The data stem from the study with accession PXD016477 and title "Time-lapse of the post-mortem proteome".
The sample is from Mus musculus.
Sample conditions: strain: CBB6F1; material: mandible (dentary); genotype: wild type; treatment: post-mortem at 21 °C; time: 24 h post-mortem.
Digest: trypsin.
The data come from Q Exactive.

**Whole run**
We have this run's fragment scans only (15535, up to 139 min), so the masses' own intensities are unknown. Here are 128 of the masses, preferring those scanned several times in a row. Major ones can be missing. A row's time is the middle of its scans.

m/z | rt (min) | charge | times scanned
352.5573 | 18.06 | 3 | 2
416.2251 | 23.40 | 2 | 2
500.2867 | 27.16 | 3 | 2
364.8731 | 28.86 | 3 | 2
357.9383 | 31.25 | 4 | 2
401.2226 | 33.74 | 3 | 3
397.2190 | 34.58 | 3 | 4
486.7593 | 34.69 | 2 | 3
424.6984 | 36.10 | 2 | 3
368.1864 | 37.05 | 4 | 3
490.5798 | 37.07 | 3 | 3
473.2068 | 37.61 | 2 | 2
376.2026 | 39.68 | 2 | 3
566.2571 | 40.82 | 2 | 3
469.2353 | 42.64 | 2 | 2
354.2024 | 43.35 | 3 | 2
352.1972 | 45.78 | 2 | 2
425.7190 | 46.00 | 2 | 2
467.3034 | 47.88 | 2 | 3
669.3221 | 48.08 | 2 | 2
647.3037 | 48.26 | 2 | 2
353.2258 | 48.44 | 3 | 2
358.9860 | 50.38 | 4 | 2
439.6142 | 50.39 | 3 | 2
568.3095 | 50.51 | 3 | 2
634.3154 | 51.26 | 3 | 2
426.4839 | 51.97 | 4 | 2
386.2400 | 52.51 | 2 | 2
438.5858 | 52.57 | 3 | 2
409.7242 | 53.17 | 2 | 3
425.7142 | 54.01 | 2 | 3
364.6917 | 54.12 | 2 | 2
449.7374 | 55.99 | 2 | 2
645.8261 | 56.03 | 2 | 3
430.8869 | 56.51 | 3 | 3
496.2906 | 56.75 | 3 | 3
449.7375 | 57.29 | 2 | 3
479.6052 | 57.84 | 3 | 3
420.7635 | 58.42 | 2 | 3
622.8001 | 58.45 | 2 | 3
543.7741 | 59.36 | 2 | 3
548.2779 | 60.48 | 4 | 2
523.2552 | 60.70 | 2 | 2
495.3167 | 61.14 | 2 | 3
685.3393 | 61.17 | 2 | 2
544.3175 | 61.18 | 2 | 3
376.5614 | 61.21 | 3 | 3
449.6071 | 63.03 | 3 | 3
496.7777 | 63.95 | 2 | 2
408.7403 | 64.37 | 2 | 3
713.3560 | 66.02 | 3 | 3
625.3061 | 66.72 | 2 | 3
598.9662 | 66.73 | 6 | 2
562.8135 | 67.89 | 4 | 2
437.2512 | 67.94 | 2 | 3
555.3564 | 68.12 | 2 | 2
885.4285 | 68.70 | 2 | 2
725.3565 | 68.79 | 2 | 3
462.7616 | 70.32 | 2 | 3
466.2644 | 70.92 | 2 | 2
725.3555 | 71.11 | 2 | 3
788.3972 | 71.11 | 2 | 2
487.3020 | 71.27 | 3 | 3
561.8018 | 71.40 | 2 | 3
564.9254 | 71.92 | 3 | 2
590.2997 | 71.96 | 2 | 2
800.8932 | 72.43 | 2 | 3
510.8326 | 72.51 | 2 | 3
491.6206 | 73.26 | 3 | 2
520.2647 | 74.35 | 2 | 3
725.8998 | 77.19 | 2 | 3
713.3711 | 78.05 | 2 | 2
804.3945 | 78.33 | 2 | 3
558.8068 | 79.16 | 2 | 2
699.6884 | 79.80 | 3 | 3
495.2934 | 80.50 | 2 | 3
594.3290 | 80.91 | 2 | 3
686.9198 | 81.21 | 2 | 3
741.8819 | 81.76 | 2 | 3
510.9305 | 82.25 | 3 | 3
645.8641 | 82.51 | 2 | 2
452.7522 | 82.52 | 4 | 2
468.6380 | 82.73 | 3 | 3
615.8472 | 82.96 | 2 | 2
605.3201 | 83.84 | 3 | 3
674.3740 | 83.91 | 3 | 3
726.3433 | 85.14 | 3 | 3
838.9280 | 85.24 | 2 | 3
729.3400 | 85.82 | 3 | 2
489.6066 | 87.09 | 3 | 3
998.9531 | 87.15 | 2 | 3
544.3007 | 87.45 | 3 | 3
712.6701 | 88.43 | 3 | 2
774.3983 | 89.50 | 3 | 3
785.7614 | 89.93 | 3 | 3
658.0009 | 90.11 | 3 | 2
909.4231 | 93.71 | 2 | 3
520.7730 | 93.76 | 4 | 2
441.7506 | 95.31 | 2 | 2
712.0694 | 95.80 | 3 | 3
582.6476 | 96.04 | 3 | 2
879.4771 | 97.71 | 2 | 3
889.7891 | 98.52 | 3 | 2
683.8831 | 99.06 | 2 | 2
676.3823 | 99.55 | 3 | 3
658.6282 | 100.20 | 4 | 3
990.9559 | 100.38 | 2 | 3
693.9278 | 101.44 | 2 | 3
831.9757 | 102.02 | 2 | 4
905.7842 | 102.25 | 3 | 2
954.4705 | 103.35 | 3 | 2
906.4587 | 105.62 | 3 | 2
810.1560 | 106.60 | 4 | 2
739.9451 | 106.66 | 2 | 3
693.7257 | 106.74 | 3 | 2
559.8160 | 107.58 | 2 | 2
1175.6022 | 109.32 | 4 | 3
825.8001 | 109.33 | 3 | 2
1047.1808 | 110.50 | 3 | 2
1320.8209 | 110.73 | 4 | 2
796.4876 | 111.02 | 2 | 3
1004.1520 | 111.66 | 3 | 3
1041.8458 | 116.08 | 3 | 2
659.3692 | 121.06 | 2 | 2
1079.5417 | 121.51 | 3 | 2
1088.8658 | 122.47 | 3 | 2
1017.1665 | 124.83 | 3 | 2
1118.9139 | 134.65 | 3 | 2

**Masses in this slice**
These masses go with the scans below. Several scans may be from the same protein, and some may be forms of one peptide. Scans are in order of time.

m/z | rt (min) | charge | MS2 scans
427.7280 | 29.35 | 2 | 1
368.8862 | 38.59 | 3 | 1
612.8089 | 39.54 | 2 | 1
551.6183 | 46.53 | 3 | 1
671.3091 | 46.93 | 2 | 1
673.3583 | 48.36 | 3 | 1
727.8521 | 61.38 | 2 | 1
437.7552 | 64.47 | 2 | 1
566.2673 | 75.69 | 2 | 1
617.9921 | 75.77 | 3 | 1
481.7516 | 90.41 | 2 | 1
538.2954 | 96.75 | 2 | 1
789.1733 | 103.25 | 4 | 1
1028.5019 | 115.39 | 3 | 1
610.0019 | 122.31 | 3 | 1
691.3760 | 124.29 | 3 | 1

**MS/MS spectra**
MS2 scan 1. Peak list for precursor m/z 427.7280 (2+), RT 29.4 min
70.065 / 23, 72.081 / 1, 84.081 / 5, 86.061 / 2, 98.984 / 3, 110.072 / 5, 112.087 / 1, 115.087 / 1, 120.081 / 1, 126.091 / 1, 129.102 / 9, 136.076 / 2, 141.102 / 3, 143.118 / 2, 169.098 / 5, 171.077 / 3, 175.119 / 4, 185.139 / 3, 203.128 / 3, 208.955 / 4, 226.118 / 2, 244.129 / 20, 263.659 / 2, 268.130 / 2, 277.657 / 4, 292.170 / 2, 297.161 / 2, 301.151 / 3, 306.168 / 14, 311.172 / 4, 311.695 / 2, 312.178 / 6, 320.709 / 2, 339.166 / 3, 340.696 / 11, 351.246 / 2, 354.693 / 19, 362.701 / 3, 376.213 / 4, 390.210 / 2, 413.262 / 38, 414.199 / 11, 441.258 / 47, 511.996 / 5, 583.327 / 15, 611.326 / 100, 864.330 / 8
Candidate: KDGEIHR
Conf.: tentative
Could also be: DKVAEHR, doubtful
From: Myelin basic protein (Mbp, P04370), if the peptide is right
Ion assignments under the best match:
m/z 84.081: Imm-K-NH3
m/z 110.072: Imm-H
m/z 112.087: Imm-R-NH3
m/z 175.119: y1
m/z 226.118: b2-H2O
m/z 244.129: b2
m/z 277.657: y4++
m/z 297.161: y5-H2O++
m/z 301.151: b3
m/z 306.168: y5++
m/z 312.178: y2
m/z 611.326: y5

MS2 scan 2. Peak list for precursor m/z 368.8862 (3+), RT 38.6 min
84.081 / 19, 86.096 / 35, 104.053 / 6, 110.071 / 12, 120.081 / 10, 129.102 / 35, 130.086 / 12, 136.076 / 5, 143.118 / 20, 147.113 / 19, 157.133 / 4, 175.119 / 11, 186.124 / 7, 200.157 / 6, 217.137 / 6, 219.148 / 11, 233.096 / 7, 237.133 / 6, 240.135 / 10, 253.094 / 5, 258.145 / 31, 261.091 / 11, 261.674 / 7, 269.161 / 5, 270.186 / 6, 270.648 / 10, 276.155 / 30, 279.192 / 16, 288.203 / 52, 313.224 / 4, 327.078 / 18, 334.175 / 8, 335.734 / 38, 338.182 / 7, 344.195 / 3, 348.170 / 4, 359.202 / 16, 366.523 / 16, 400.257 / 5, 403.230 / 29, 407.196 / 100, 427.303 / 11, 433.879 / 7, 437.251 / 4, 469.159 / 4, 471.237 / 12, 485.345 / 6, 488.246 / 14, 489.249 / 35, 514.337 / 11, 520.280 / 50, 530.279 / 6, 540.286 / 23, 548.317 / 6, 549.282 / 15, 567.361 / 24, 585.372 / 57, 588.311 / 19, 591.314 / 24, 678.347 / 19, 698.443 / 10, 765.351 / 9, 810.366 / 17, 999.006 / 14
Candidate: GKKLSAIMEK
Conf.: confident
From: Adenylate kinase isoenzyme 1 (Ak1, Q9R0Y5)
Ion assignments:
m/z 84.081: Imm-K-NH3
m/z 86.096: Imm-L/I
m/z 104.053: Imm-M
m/z 129.102: y1-H2O
m/z 130.086: y1-NH3
m/z 147.113: y1
m/z 186.124: b2
m/z 233.096: internal-ME-CO
m/z 258.145: y2-H2O
m/z 261.091: internal-ME
m/z 276.155: y2
m/z 400.257: internal-KLSA
m/z 407.196: y3
m/z 427.303: b4
m/z 514.337: b5
m/z 520.280: y4
m/z 567.361: b6-H2O
m/z 585.372: b6
m/z 591.314: y5
m/z 678.347: y6

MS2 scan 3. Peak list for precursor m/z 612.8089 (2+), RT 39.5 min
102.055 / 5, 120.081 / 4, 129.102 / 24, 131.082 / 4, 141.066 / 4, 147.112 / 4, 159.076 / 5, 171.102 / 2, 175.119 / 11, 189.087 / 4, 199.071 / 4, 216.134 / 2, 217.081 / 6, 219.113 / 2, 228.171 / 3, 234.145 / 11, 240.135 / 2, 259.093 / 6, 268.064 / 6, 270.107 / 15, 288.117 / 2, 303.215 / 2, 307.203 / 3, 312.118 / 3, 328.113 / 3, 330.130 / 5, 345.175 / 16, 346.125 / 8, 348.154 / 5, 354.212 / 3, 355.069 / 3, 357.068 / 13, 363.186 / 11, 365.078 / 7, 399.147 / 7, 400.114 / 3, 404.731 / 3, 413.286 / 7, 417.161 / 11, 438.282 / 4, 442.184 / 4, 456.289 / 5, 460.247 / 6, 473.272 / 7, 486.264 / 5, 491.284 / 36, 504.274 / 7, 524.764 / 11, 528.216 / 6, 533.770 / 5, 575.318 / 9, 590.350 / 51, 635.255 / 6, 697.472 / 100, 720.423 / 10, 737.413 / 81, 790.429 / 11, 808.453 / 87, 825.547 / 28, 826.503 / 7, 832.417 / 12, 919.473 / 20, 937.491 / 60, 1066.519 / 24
Candidate: ASEEAFVKESK
Conf.: confident
From: Clathrin light chain B (Cltb, Q6IRU5)
Ion assignments:
m/z 102.055: Imm-E
m/z 120.081: Imm-F
m/z 129.102: y1-H2O
m/z 131.082: a2
m/z 141.066: b2-H2O
m/z 147.112: y1
m/z 159.076: b2
m/z 189.087: internal-SE-CO
m/z 199.071: internal-SE-H2O
m/z 216.134: y2-H2O
m/z 217.081: internal-SE
m/z 219.113: internal-AF
m/z 228.171: internal-VK
m/z 234.145: y2
m/z 259.093: internal-EE
m/z 270.107: b3-H2O
m/z 288.117: b3
m/z 312.118: internal-EEA-H2O
m/z 328.113: internal-SEE-H2O
m/z 330.130: internal-EEA
m/z 345.175: y3-H2O
m/z 346.125: internal-SEE
m/z 348.154: internal-EAF
m/z 363.186: y3
m/z 399.147: b4-H2O
m/z 404.731: y7++
m/z 417.161: b4
m/z 460.247: y8-H2O++
m/z 473.272: y4-H2O
m/z 491.284: y4
m/z 524.764: y9-H2O++
m/z 533.770: y9++
m/z 590.350: y5
m/z 635.255: b6
m/z 737.413: y6
m/z 808.453: y7
m/z 919.473: y8-H2O
m/z 937.491: y8

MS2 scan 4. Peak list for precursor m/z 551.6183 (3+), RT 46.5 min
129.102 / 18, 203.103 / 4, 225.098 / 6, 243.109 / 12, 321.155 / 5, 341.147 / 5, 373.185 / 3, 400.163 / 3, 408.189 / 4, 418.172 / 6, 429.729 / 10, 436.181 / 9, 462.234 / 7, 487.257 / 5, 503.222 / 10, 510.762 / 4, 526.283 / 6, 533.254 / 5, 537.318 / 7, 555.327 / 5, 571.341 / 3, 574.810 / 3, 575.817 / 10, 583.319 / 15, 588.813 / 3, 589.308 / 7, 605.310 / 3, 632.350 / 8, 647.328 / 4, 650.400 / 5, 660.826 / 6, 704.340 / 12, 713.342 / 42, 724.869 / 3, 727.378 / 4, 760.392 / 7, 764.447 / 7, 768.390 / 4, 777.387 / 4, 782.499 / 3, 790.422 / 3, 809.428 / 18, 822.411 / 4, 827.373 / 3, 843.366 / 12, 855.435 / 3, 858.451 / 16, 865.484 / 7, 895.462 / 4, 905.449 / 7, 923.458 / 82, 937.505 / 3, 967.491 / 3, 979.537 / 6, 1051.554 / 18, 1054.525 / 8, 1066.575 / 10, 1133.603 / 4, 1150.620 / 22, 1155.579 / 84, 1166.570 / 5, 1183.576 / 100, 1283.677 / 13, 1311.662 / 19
Candidate: not identified

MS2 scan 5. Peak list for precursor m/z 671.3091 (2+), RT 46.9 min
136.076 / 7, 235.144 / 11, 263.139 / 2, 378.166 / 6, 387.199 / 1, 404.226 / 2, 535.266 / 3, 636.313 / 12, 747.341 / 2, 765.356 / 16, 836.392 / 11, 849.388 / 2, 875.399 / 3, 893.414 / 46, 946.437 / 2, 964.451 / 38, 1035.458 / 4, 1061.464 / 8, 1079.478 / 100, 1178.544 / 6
Candidate: YVDAGAETMTQR
Conf.: confident
From: Adenylate kinase isoenzyme 1 (Ak1, Q9R0Y5)
Ion assignments:
m/z 136.076: Imm-Y
m/z 235.144: a2
m/z 263.139: b2
m/z 378.166: b3
m/z 387.199: y3-NH3
m/z 404.226: y3
m/z 535.266: y4
m/z 636.313: y5
m/z 747.341: y6-H2O
m/z 765.356: y6
m/z 836.392: y7
m/z 875.399: y8-H2O
m/z 893.414: y8
m/z 946.437: y9-H2O
m/z 964.451: y9
m/z 1061.464: y10-H2O
m/z 1079.478: y10
m/z 1178.544: y11

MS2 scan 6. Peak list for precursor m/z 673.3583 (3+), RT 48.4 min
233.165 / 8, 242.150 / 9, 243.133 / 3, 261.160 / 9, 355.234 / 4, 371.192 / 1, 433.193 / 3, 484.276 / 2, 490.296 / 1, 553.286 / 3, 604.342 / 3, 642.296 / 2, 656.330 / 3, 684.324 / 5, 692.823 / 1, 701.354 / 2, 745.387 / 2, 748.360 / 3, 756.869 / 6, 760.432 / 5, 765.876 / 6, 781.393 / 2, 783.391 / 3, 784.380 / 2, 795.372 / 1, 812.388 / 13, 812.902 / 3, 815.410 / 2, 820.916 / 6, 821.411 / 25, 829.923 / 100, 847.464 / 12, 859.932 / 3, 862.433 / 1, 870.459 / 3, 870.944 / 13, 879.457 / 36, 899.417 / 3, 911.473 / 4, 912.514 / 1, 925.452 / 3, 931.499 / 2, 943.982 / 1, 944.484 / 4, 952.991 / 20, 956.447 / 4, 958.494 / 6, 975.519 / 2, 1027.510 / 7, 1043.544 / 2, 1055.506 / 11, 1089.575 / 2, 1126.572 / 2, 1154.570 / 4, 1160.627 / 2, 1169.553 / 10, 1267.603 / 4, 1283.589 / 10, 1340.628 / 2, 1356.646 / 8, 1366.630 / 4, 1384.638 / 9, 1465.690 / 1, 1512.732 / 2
Candidate: IFVPARNNMQSGVNNTKK
Conf.: confident
From: NADH dehydrogenase [ubiquinone] iron-sulfur protein 4, mitochondrial (Ndufs4, Q9CXZ1)
Ion assignments:
m/z 233.165: a2
m/z 261.160: b2
m/z 490.296: y4
m/z 553.286: internal-PARNN
m/z 604.342: y5
m/z 684.324: internal-PARNNM
m/z 760.432: y7
m/z 781.393: y14++
m/z 812.902: b15-H2O++
m/z 820.916: y15-H2O++
m/z 821.411: y15-NH3++
m/z 829.923: y15++
m/z 847.464: y8
m/z 870.459: y16-H2O++
m/z 870.944: y16-NH3++
m/z 879.457: y16++
m/z 912.514: b8
m/z 943.982: y17-H2O++
m/z 944.484: y17-NH3++
m/z 952.991: y17++
m/z 958.494: y9-NH3
m/z 975.519: y9
m/z 1043.544: b9
m/z 1154.570: b10-NH3

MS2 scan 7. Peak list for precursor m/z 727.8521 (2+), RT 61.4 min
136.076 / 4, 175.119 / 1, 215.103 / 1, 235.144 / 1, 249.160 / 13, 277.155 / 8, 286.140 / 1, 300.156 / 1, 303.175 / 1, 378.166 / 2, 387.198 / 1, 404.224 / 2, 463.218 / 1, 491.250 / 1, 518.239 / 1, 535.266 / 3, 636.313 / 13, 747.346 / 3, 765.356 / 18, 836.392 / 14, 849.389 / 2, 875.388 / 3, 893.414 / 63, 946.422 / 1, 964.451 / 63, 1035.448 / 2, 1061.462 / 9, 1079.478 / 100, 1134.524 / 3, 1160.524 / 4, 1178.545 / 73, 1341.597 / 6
Compared with scan 5, this peptide measures about 113.09 Da heavier. Recurring here: that scan's y4, y5, y6, y7, y8, y9, y10 and y11. Moved by the same mass: scan 5's b3 to 491.250 (b4 here).
Candidate: LYVDAGAETMTQR
Conf.: confident
From: Adenylate kinase isoenzyme 1 (Ak1, Q9R0Y5)
Ion assignments:
m/z 136.076: Imm-Y
m/z 175.119: y1
m/z 215.103: internal-VD
m/z 249.160: a2
m/z 277.155: b2
m/z 286.140: internal-VDA
m/z 303.175: y2
m/z 378.166: internal-YVD
m/z 387.198: y3-NH3
m/z 404.224: y3
m/z 491.250: b4
m/z 518.239: y4-NH3
m/z 535.266: y4
m/z 636.313: y5
m/z 747.346: y6-H2O
m/z 765.356: y6
m/z 836.392: y7
m/z 893.414: y8
m/z 964.451: y9
m/z 1061.462: y10-H2O
m/z 1079.478: y10
m/z 1178.545: y11

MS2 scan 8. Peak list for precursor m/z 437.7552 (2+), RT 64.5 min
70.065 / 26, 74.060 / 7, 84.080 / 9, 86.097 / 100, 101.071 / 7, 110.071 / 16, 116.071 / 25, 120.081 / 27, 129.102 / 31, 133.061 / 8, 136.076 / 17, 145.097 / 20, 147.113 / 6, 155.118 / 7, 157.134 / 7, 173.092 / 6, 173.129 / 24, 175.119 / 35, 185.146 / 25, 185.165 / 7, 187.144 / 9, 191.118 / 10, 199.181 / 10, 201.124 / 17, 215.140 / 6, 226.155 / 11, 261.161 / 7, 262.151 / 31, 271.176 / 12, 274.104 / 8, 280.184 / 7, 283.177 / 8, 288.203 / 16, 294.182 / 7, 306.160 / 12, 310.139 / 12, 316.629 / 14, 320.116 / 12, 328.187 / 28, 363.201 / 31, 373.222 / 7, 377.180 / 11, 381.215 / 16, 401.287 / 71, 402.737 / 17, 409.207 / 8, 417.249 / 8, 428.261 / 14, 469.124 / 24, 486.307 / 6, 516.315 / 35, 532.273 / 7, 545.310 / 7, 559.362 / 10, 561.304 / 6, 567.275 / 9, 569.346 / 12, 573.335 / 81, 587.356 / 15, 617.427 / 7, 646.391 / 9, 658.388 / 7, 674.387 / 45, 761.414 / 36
Candidate: LSTGDLLR
Conf.: confident
From: Adenylate kinase isoenzyme 1 (Ak1, Q9R0Y5)
Ion assignments:
m/z 74.060: Imm-T
m/z 86.097: Imm-L/I
m/z 173.129: a2
m/z 175.119: y1
m/z 201.124: b2
m/z 271.176: y2-NH3
m/z 274.104: internal-TGD
m/z 288.203: y2
m/z 381.215: y7++
m/z 401.287: y3
m/z 516.315: y4
m/z 573.335: y5
m/z 674.387: y6
m/z 761.414: y7

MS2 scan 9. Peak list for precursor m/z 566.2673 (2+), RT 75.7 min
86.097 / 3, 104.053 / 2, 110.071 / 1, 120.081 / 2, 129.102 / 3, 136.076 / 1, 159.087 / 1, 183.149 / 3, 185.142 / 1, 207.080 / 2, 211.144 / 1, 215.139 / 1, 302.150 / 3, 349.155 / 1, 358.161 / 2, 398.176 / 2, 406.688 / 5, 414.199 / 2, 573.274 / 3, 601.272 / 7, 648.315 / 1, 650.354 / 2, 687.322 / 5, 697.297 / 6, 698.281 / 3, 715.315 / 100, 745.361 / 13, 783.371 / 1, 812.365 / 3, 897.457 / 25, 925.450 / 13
Candidate: ERWENPLMG
Conf.: fairly confident
From: NADH dehydrogenase [ubiquinone] iron-sulfur protein 4, mitochondrial (Ndufs4, Q9CXZ1)
Ion assignments:
m/z 86.097: Imm-L/I
m/z 104.053: Imm-M
m/z 183.149: internal-PL-CO
m/z 207.080: y2
m/z 211.144: internal-PL
m/z 302.150: y3-H2O
m/z 349.155: b5-H2O++
m/z 358.161: b5++
m/z 398.176: b6-NH3++
m/z 406.688: b6++
m/z 573.274: a4
m/z 601.272: b4
m/z 687.322: a5
m/z 697.297: b5-H2O
m/z 698.281: b5-NH3
m/z 715.315: b5
m/z 812.365: b6
m/z 897.457: a7
m/z 925.450: b7

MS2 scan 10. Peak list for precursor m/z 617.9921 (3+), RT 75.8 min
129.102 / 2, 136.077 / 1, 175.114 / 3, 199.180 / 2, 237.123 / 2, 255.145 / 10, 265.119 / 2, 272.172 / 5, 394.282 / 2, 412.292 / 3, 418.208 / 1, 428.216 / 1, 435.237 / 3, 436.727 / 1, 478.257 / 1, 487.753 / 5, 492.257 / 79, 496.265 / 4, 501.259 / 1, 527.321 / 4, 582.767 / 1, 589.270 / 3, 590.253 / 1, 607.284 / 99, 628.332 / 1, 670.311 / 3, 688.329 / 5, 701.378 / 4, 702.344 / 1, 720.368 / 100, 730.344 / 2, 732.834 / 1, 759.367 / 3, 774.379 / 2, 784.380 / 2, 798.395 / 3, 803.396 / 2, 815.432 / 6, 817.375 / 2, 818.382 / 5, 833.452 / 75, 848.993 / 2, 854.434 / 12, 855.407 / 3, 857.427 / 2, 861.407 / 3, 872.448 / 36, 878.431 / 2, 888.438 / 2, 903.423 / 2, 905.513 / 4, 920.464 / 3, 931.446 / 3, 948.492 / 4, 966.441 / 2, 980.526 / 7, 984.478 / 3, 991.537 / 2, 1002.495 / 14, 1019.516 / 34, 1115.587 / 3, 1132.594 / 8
Candidate: LAKVDSSNGFLIDGYPR
Conf.: confident
From: Adenylate kinase isoenzyme 1 (Ak1, Q9R0Y5)
Ion assignments:
m/z 136.077: Imm-Y
m/z 255.145: y2-NH3
m/z 272.172: y2
m/z 394.282: b4-H2O
m/z 412.292: b4
m/z 418.208: y3-NH3
m/z 428.216: b9-NH3++
m/z 435.237: y3
m/z 436.727: b9++
m/z 492.257: y4
m/z 501.259: b10-H2O++
m/z 527.321: b5
m/z 589.270: y5-H2O
m/z 590.253: y5-NH3
m/z 607.284: y5
m/z 701.378: b7
m/z 720.368: y6
m/z 798.395: b8-NH3
m/z 815.432: b8
m/z 833.452: y7
m/z 854.434: b9-H2O
m/z 872.448: b9
m/z 980.526: y8
m/z 1002.495: b10-NH3
m/z 1019.516: b10
m/z 1132.594: b11

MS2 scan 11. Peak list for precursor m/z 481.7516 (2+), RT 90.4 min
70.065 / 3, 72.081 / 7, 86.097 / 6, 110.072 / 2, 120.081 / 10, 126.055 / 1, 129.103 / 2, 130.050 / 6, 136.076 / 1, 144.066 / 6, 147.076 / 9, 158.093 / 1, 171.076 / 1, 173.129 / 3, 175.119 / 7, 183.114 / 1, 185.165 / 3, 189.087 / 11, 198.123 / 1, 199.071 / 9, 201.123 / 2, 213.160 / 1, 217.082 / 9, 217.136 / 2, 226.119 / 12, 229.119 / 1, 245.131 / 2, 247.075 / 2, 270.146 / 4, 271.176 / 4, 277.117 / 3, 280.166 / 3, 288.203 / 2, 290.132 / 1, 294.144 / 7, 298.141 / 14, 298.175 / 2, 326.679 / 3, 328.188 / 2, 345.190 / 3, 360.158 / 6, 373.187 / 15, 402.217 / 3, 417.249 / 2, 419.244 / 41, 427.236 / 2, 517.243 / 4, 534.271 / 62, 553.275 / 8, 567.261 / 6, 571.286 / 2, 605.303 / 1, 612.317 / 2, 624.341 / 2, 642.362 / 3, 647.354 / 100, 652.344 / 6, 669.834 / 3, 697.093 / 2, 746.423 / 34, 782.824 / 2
Candidate: DTVLDMLR
Conf.: confident
From: Adenylate kinase isoenzyme 1 (Ak1, Q9R0Y5)
Ion assignments:
m/z 72.081: Imm-V
m/z 86.097: Imm-L/I
m/z 158.093: y1-NH3
m/z 173.129: internal-TV-CO
m/z 175.119: y1
m/z 183.114: internal-TV-H2O
m/z 185.165: internal-VL-CO
m/z 189.087: a2
m/z 199.071: b2-H2O
m/z 201.123: internal-TV
m/z 213.160: internal-VL
m/z 217.082: b2
m/z 217.136: internal-ML-CO
m/z 229.119: internal-LD
m/z 245.131: internal-ML
m/z 247.075: internal-DM
m/z 271.176: y2-NH3
m/z 288.203: y2
m/z 298.141: b3-H2O
m/z 328.188: internal-VLD
m/z 360.158: internal-LDM
m/z 402.217: y3-NH3
m/z 419.244: y3
m/z 517.243: y4-NH3
m/z 534.271: y4
m/z 647.354: y5
m/z 746.423: y6

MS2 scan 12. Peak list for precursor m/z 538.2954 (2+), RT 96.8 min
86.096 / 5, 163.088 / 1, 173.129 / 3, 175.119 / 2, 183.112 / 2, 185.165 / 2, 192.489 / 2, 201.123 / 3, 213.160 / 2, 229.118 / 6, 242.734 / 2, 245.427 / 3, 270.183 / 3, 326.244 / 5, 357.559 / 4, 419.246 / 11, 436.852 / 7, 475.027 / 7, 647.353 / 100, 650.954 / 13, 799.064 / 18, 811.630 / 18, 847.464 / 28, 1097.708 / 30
Relative to scan 11, this peptide measures about 113.09 Da heavier. The peaks in common include that scan's y1, y3 and y5.
Candidate: LDTVLDMLR
Conf.: fairly confident
From: Adenylate kinase isoenzyme 1 (Ak1, Q9R0Y5)
Ion assignments:
m/z 86.096: Imm-L/I
m/z 175.119: y1
m/z 185.165: internal-VL-CO
m/z 201.123: a2
m/z 213.160: internal-VL
m/z 229.118: b2
m/z 419.246: y3
m/z 647.353: y5
m/z 847.464: y7

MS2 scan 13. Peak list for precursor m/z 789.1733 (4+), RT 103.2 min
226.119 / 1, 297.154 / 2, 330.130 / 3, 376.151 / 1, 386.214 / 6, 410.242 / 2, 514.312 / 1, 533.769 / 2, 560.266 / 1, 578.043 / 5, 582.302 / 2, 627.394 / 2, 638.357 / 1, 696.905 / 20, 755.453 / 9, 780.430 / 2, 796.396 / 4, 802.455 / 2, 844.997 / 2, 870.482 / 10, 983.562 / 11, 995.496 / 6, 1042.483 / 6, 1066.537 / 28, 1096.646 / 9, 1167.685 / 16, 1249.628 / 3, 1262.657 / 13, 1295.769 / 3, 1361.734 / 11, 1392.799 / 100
Candidate: AEEAPYDAIHVGAAAPVVPQALIDQLKPGGR
Conf.: fairly confident
From: Protein-L-isoaspartate(D-aspartate) O-methyltransferase (Pcmt1, P23506)
Ion assignments:
m/z 226.119: internal-PQ
m/z 297.154: internal-PQA
m/z 330.130: b3
m/z 376.151: internal-PYD
m/z 386.214: y4
m/z 410.242: internal-PQAL
m/z 514.312: y5
m/z 627.394: y6
m/z 696.905: y13++
m/z 755.453: y7
m/z 870.482: y8
m/z 983.562: y9
m/z 1096.646: y10
m/z 1167.685: y11
m/z 1392.799: y13

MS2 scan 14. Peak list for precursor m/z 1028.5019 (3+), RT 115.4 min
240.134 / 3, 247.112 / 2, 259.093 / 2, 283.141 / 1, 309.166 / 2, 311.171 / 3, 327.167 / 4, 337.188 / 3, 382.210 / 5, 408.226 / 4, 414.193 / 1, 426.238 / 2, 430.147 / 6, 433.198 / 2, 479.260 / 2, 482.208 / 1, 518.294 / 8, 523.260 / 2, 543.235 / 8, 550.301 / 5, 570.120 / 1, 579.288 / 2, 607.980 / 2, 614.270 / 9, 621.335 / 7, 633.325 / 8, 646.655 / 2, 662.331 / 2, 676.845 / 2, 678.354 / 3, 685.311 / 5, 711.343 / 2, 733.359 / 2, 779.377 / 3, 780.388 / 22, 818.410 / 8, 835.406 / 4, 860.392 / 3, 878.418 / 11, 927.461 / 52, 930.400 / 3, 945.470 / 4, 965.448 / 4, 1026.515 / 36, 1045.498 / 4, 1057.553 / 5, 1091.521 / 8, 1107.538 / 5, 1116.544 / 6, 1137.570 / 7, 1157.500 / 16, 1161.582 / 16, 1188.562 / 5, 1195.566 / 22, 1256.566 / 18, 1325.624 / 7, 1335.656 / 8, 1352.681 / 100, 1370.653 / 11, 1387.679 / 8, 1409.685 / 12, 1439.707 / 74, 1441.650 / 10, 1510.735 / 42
Candidate: AAAPAPAAGPGQMSFTFASPTQVFFDSANVK
Conf.: confident
From: ATP synthase F(1) complex subunit delta, mitochondrial (Atp5f1d, Q9D3D9)
Ion assignments:
m/z 240.134: internal-AAP
m/z 283.141: internal-PGQ
m/z 311.171: b4
m/z 327.167: internal-PTQ
m/z 337.188: internal-APAP
m/z 382.210: b5
m/z 408.226: internal-PAPAA
m/z 479.260: b6
m/z 518.294: y5
m/z 550.301: b7
m/z 621.335: b8
m/z 633.325: y6
m/z 676.845: y12++
m/z 678.354: b9
m/z 711.343: y13-H2O++
m/z 780.388: y7
m/z 927.461: y8
m/z 1026.515: y9
m/z 1091.521: b13
m/z 1137.570: y10-NH3
m/z 1325.624: b15
m/z 1335.656: y12-NH3
m/z 1352.681: y12
m/z 1439.707: y13
m/z 1510.735: y14

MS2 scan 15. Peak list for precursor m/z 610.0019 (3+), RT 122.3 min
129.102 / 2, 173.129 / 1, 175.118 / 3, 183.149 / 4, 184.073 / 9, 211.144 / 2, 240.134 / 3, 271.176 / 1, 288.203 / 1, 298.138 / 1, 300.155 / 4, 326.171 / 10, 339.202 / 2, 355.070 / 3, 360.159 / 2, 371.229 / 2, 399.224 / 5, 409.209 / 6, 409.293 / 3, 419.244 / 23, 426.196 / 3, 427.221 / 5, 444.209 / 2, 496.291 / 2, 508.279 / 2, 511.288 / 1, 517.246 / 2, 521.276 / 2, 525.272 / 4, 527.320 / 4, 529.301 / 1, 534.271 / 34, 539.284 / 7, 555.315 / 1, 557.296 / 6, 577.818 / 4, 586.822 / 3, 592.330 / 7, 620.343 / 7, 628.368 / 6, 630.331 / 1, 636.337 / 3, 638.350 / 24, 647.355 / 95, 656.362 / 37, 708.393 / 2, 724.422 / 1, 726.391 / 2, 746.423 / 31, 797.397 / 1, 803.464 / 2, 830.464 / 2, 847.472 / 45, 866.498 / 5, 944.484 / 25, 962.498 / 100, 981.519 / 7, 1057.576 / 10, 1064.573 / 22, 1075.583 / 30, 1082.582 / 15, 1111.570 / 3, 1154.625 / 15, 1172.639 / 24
Relative to scan 12, the neutral mass is about 752.41 Da heavier. Recurring here: that scan's y1, y3, y5 and y7. Shifted by that mass: that scan's b2 to 981.519 (b9 here).
Candidate: EKGELVPLDTVLDMLR
Conf.: confident
From: Adenylate kinase isoenzyme 1 (Ak1, Q9R0Y5)
Ion assignments:
m/z 175.118: y1
m/z 183.149: internal-PL-CO
m/z 211.144: internal-PL
m/z 240.134: b2-H2O
m/z 271.176: y2-NH3
m/z 288.203: y2
m/z 298.138: b3-NH3
m/z 300.155: internal-GEL
m/z 326.171: internal-PLD
m/z 360.159: internal-LDM
m/z 399.224: internal-GELV
m/z 419.244: y3
m/z 426.196: b4-H2O
m/z 427.221: internal-PLDT
m/z 444.209: b4
m/z 517.246: y4-NH3
m/z 529.301: a5
m/z 534.271: y4
m/z 539.284: b5-H2O
m/z 557.296: b5
m/z 577.818: y10-H2O++
m/z 586.822: y10++
m/z 628.368: a6
m/z 630.331: y5-NH3
m/z 638.350: b6-H2O
m/z 647.355: y5
m/z 656.362: b6
m/z 746.423: y6
m/z 847.472: y7
m/z 866.498: b8
m/z 944.484: y8-H2O
m/z 962.498: y8
m/z 981.519: b9
m/z 1057.576: y9-H2O
m/z 1064.573: b10-H2O
m/z 1075.583: y9
m/z 1082.582: b10
m/z 1154.625: y10-H2O
m/z 1172.639: y10

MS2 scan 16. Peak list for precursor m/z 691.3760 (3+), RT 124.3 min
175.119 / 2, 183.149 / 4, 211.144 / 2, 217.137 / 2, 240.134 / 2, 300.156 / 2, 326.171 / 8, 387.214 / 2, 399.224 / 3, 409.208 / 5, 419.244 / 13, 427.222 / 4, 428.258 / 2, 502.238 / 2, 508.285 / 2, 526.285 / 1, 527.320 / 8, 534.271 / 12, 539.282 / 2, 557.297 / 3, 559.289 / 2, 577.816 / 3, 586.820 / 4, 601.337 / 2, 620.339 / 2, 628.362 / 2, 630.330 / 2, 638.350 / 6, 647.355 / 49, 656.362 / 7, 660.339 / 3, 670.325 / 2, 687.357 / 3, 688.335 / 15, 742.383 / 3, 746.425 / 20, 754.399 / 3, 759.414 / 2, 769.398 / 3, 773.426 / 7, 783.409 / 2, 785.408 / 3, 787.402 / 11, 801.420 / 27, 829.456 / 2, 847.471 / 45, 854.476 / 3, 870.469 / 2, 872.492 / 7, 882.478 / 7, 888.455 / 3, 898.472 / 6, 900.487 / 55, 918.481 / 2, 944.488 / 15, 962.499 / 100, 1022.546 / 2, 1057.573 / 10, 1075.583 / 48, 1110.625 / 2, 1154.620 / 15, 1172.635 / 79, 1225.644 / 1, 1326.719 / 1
Relative to scan 15, the neutral mass is about 244.12 Da heavier. Shared peaks include scan 15's y4, y5, y6, y7, y8, y9, y10 and y10++. Shifted by that mass: that scan's b4 to 688.335 (b6 here), b5 to 801.420 (b7 here), b6 to 900.487 (b8 here), b8 to 1110.625 (b10 here), b9 to 1225.644 (b11 here).
Candidate: IMEKGELVPLDTVLDMLR
Conf.: confident
From: Adenylate kinase isoenzyme 1 (Ak1, Q9R0Y5)
Ion assignments:
m/z 175.119: y1
m/z 183.149: internal-PL-CO
m/z 211.144: internal-PL
m/z 217.137: a2
m/z 300.156: internal-GEL
m/z 326.171: internal-PLD
m/z 399.224: internal-GELV
m/z 419.244: y3
m/z 427.222: internal-PLDT
m/z 526.285: internal-PLDTV
m/z 534.271: y4
m/z 559.289: b5
m/z 577.816: y10-H2O++
m/z 586.820: y10++
m/z 630.330: y5-NH3
m/z 647.355: y5
m/z 660.339: a6
m/z 670.325: b6-H2O
m/z 688.335: b6
m/z 746.425: y6
m/z 773.426: a7
m/z 783.409: b7-H2O
m/z 801.420: b7
m/z 829.456: y7-H2O
m/z 847.471: y7
m/z 872.492: a8
m/z 882.478: b8-H2O
m/z 900.487: b8
m/z 944.488: y8-H2O
m/z 962.499: y8
m/z 1057.573: y9-H2O
m/z 1075.583: y9
m/z 1110.625: b10
m/z 1154.620: y10-H2O
m/z 1172.635: y10
m/z 1225.644: b11

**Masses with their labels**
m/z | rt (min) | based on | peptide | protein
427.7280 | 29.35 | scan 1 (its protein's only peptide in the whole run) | KDGEIHR (uncertain) | Mbp, if the peptide is right (rests on one peptide)
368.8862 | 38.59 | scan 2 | GKKLSAIMEK | Ak1
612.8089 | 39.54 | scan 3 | ASEEAFVKESK | Cltb
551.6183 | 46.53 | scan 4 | not assigned | -
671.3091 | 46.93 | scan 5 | YVDAGAETMTQR | Ak1
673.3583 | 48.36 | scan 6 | IFVPARNNMQSGVNNTKK | Ndufs4
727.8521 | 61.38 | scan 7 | LYVDAGAETMTQR | Ak1
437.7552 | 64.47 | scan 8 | LSTGDLLR | Ak1
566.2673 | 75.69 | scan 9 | ERWENPLMG | Ndufs4
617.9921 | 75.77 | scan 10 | LAKVDSSNGFLIDGYPR | Ak1
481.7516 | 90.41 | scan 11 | DTVLDMLR | Ak1
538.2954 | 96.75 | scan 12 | LDTVLDMLR | Ak1
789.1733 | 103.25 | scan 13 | AEEAPYDAIHVGAAAPVVPQALIDQLKPGGR | Pcmt1
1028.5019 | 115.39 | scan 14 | AAAPAPAAGPGQMSFTFASPTQVFFDSANVK | Atp5f1d
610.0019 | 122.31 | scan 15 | EKGELVPLDTVLDMLR | Ak1
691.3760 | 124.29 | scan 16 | IMEKGELVPLDTVLDMLR | Ak1

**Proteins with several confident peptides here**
- Scans 2, 5, 7, 8, 10, 11, 12, 15 and 16: 9 peptides of Adenylate kinase isoenzyme 1 (Ak1, Q9R0Y5). These scans cover residues 37-44, 54-77, 81-97 and 116-128 of its 194 residues.
- Scans 6 and 9: 2 peptides of NADH dehydrogenase [ubiquinone] iron-sulfur protein 4, mitochondrial (Ndufs4, Q9CXZ1). These scans cover residues 79-96 and 105-113 of its 175 residues.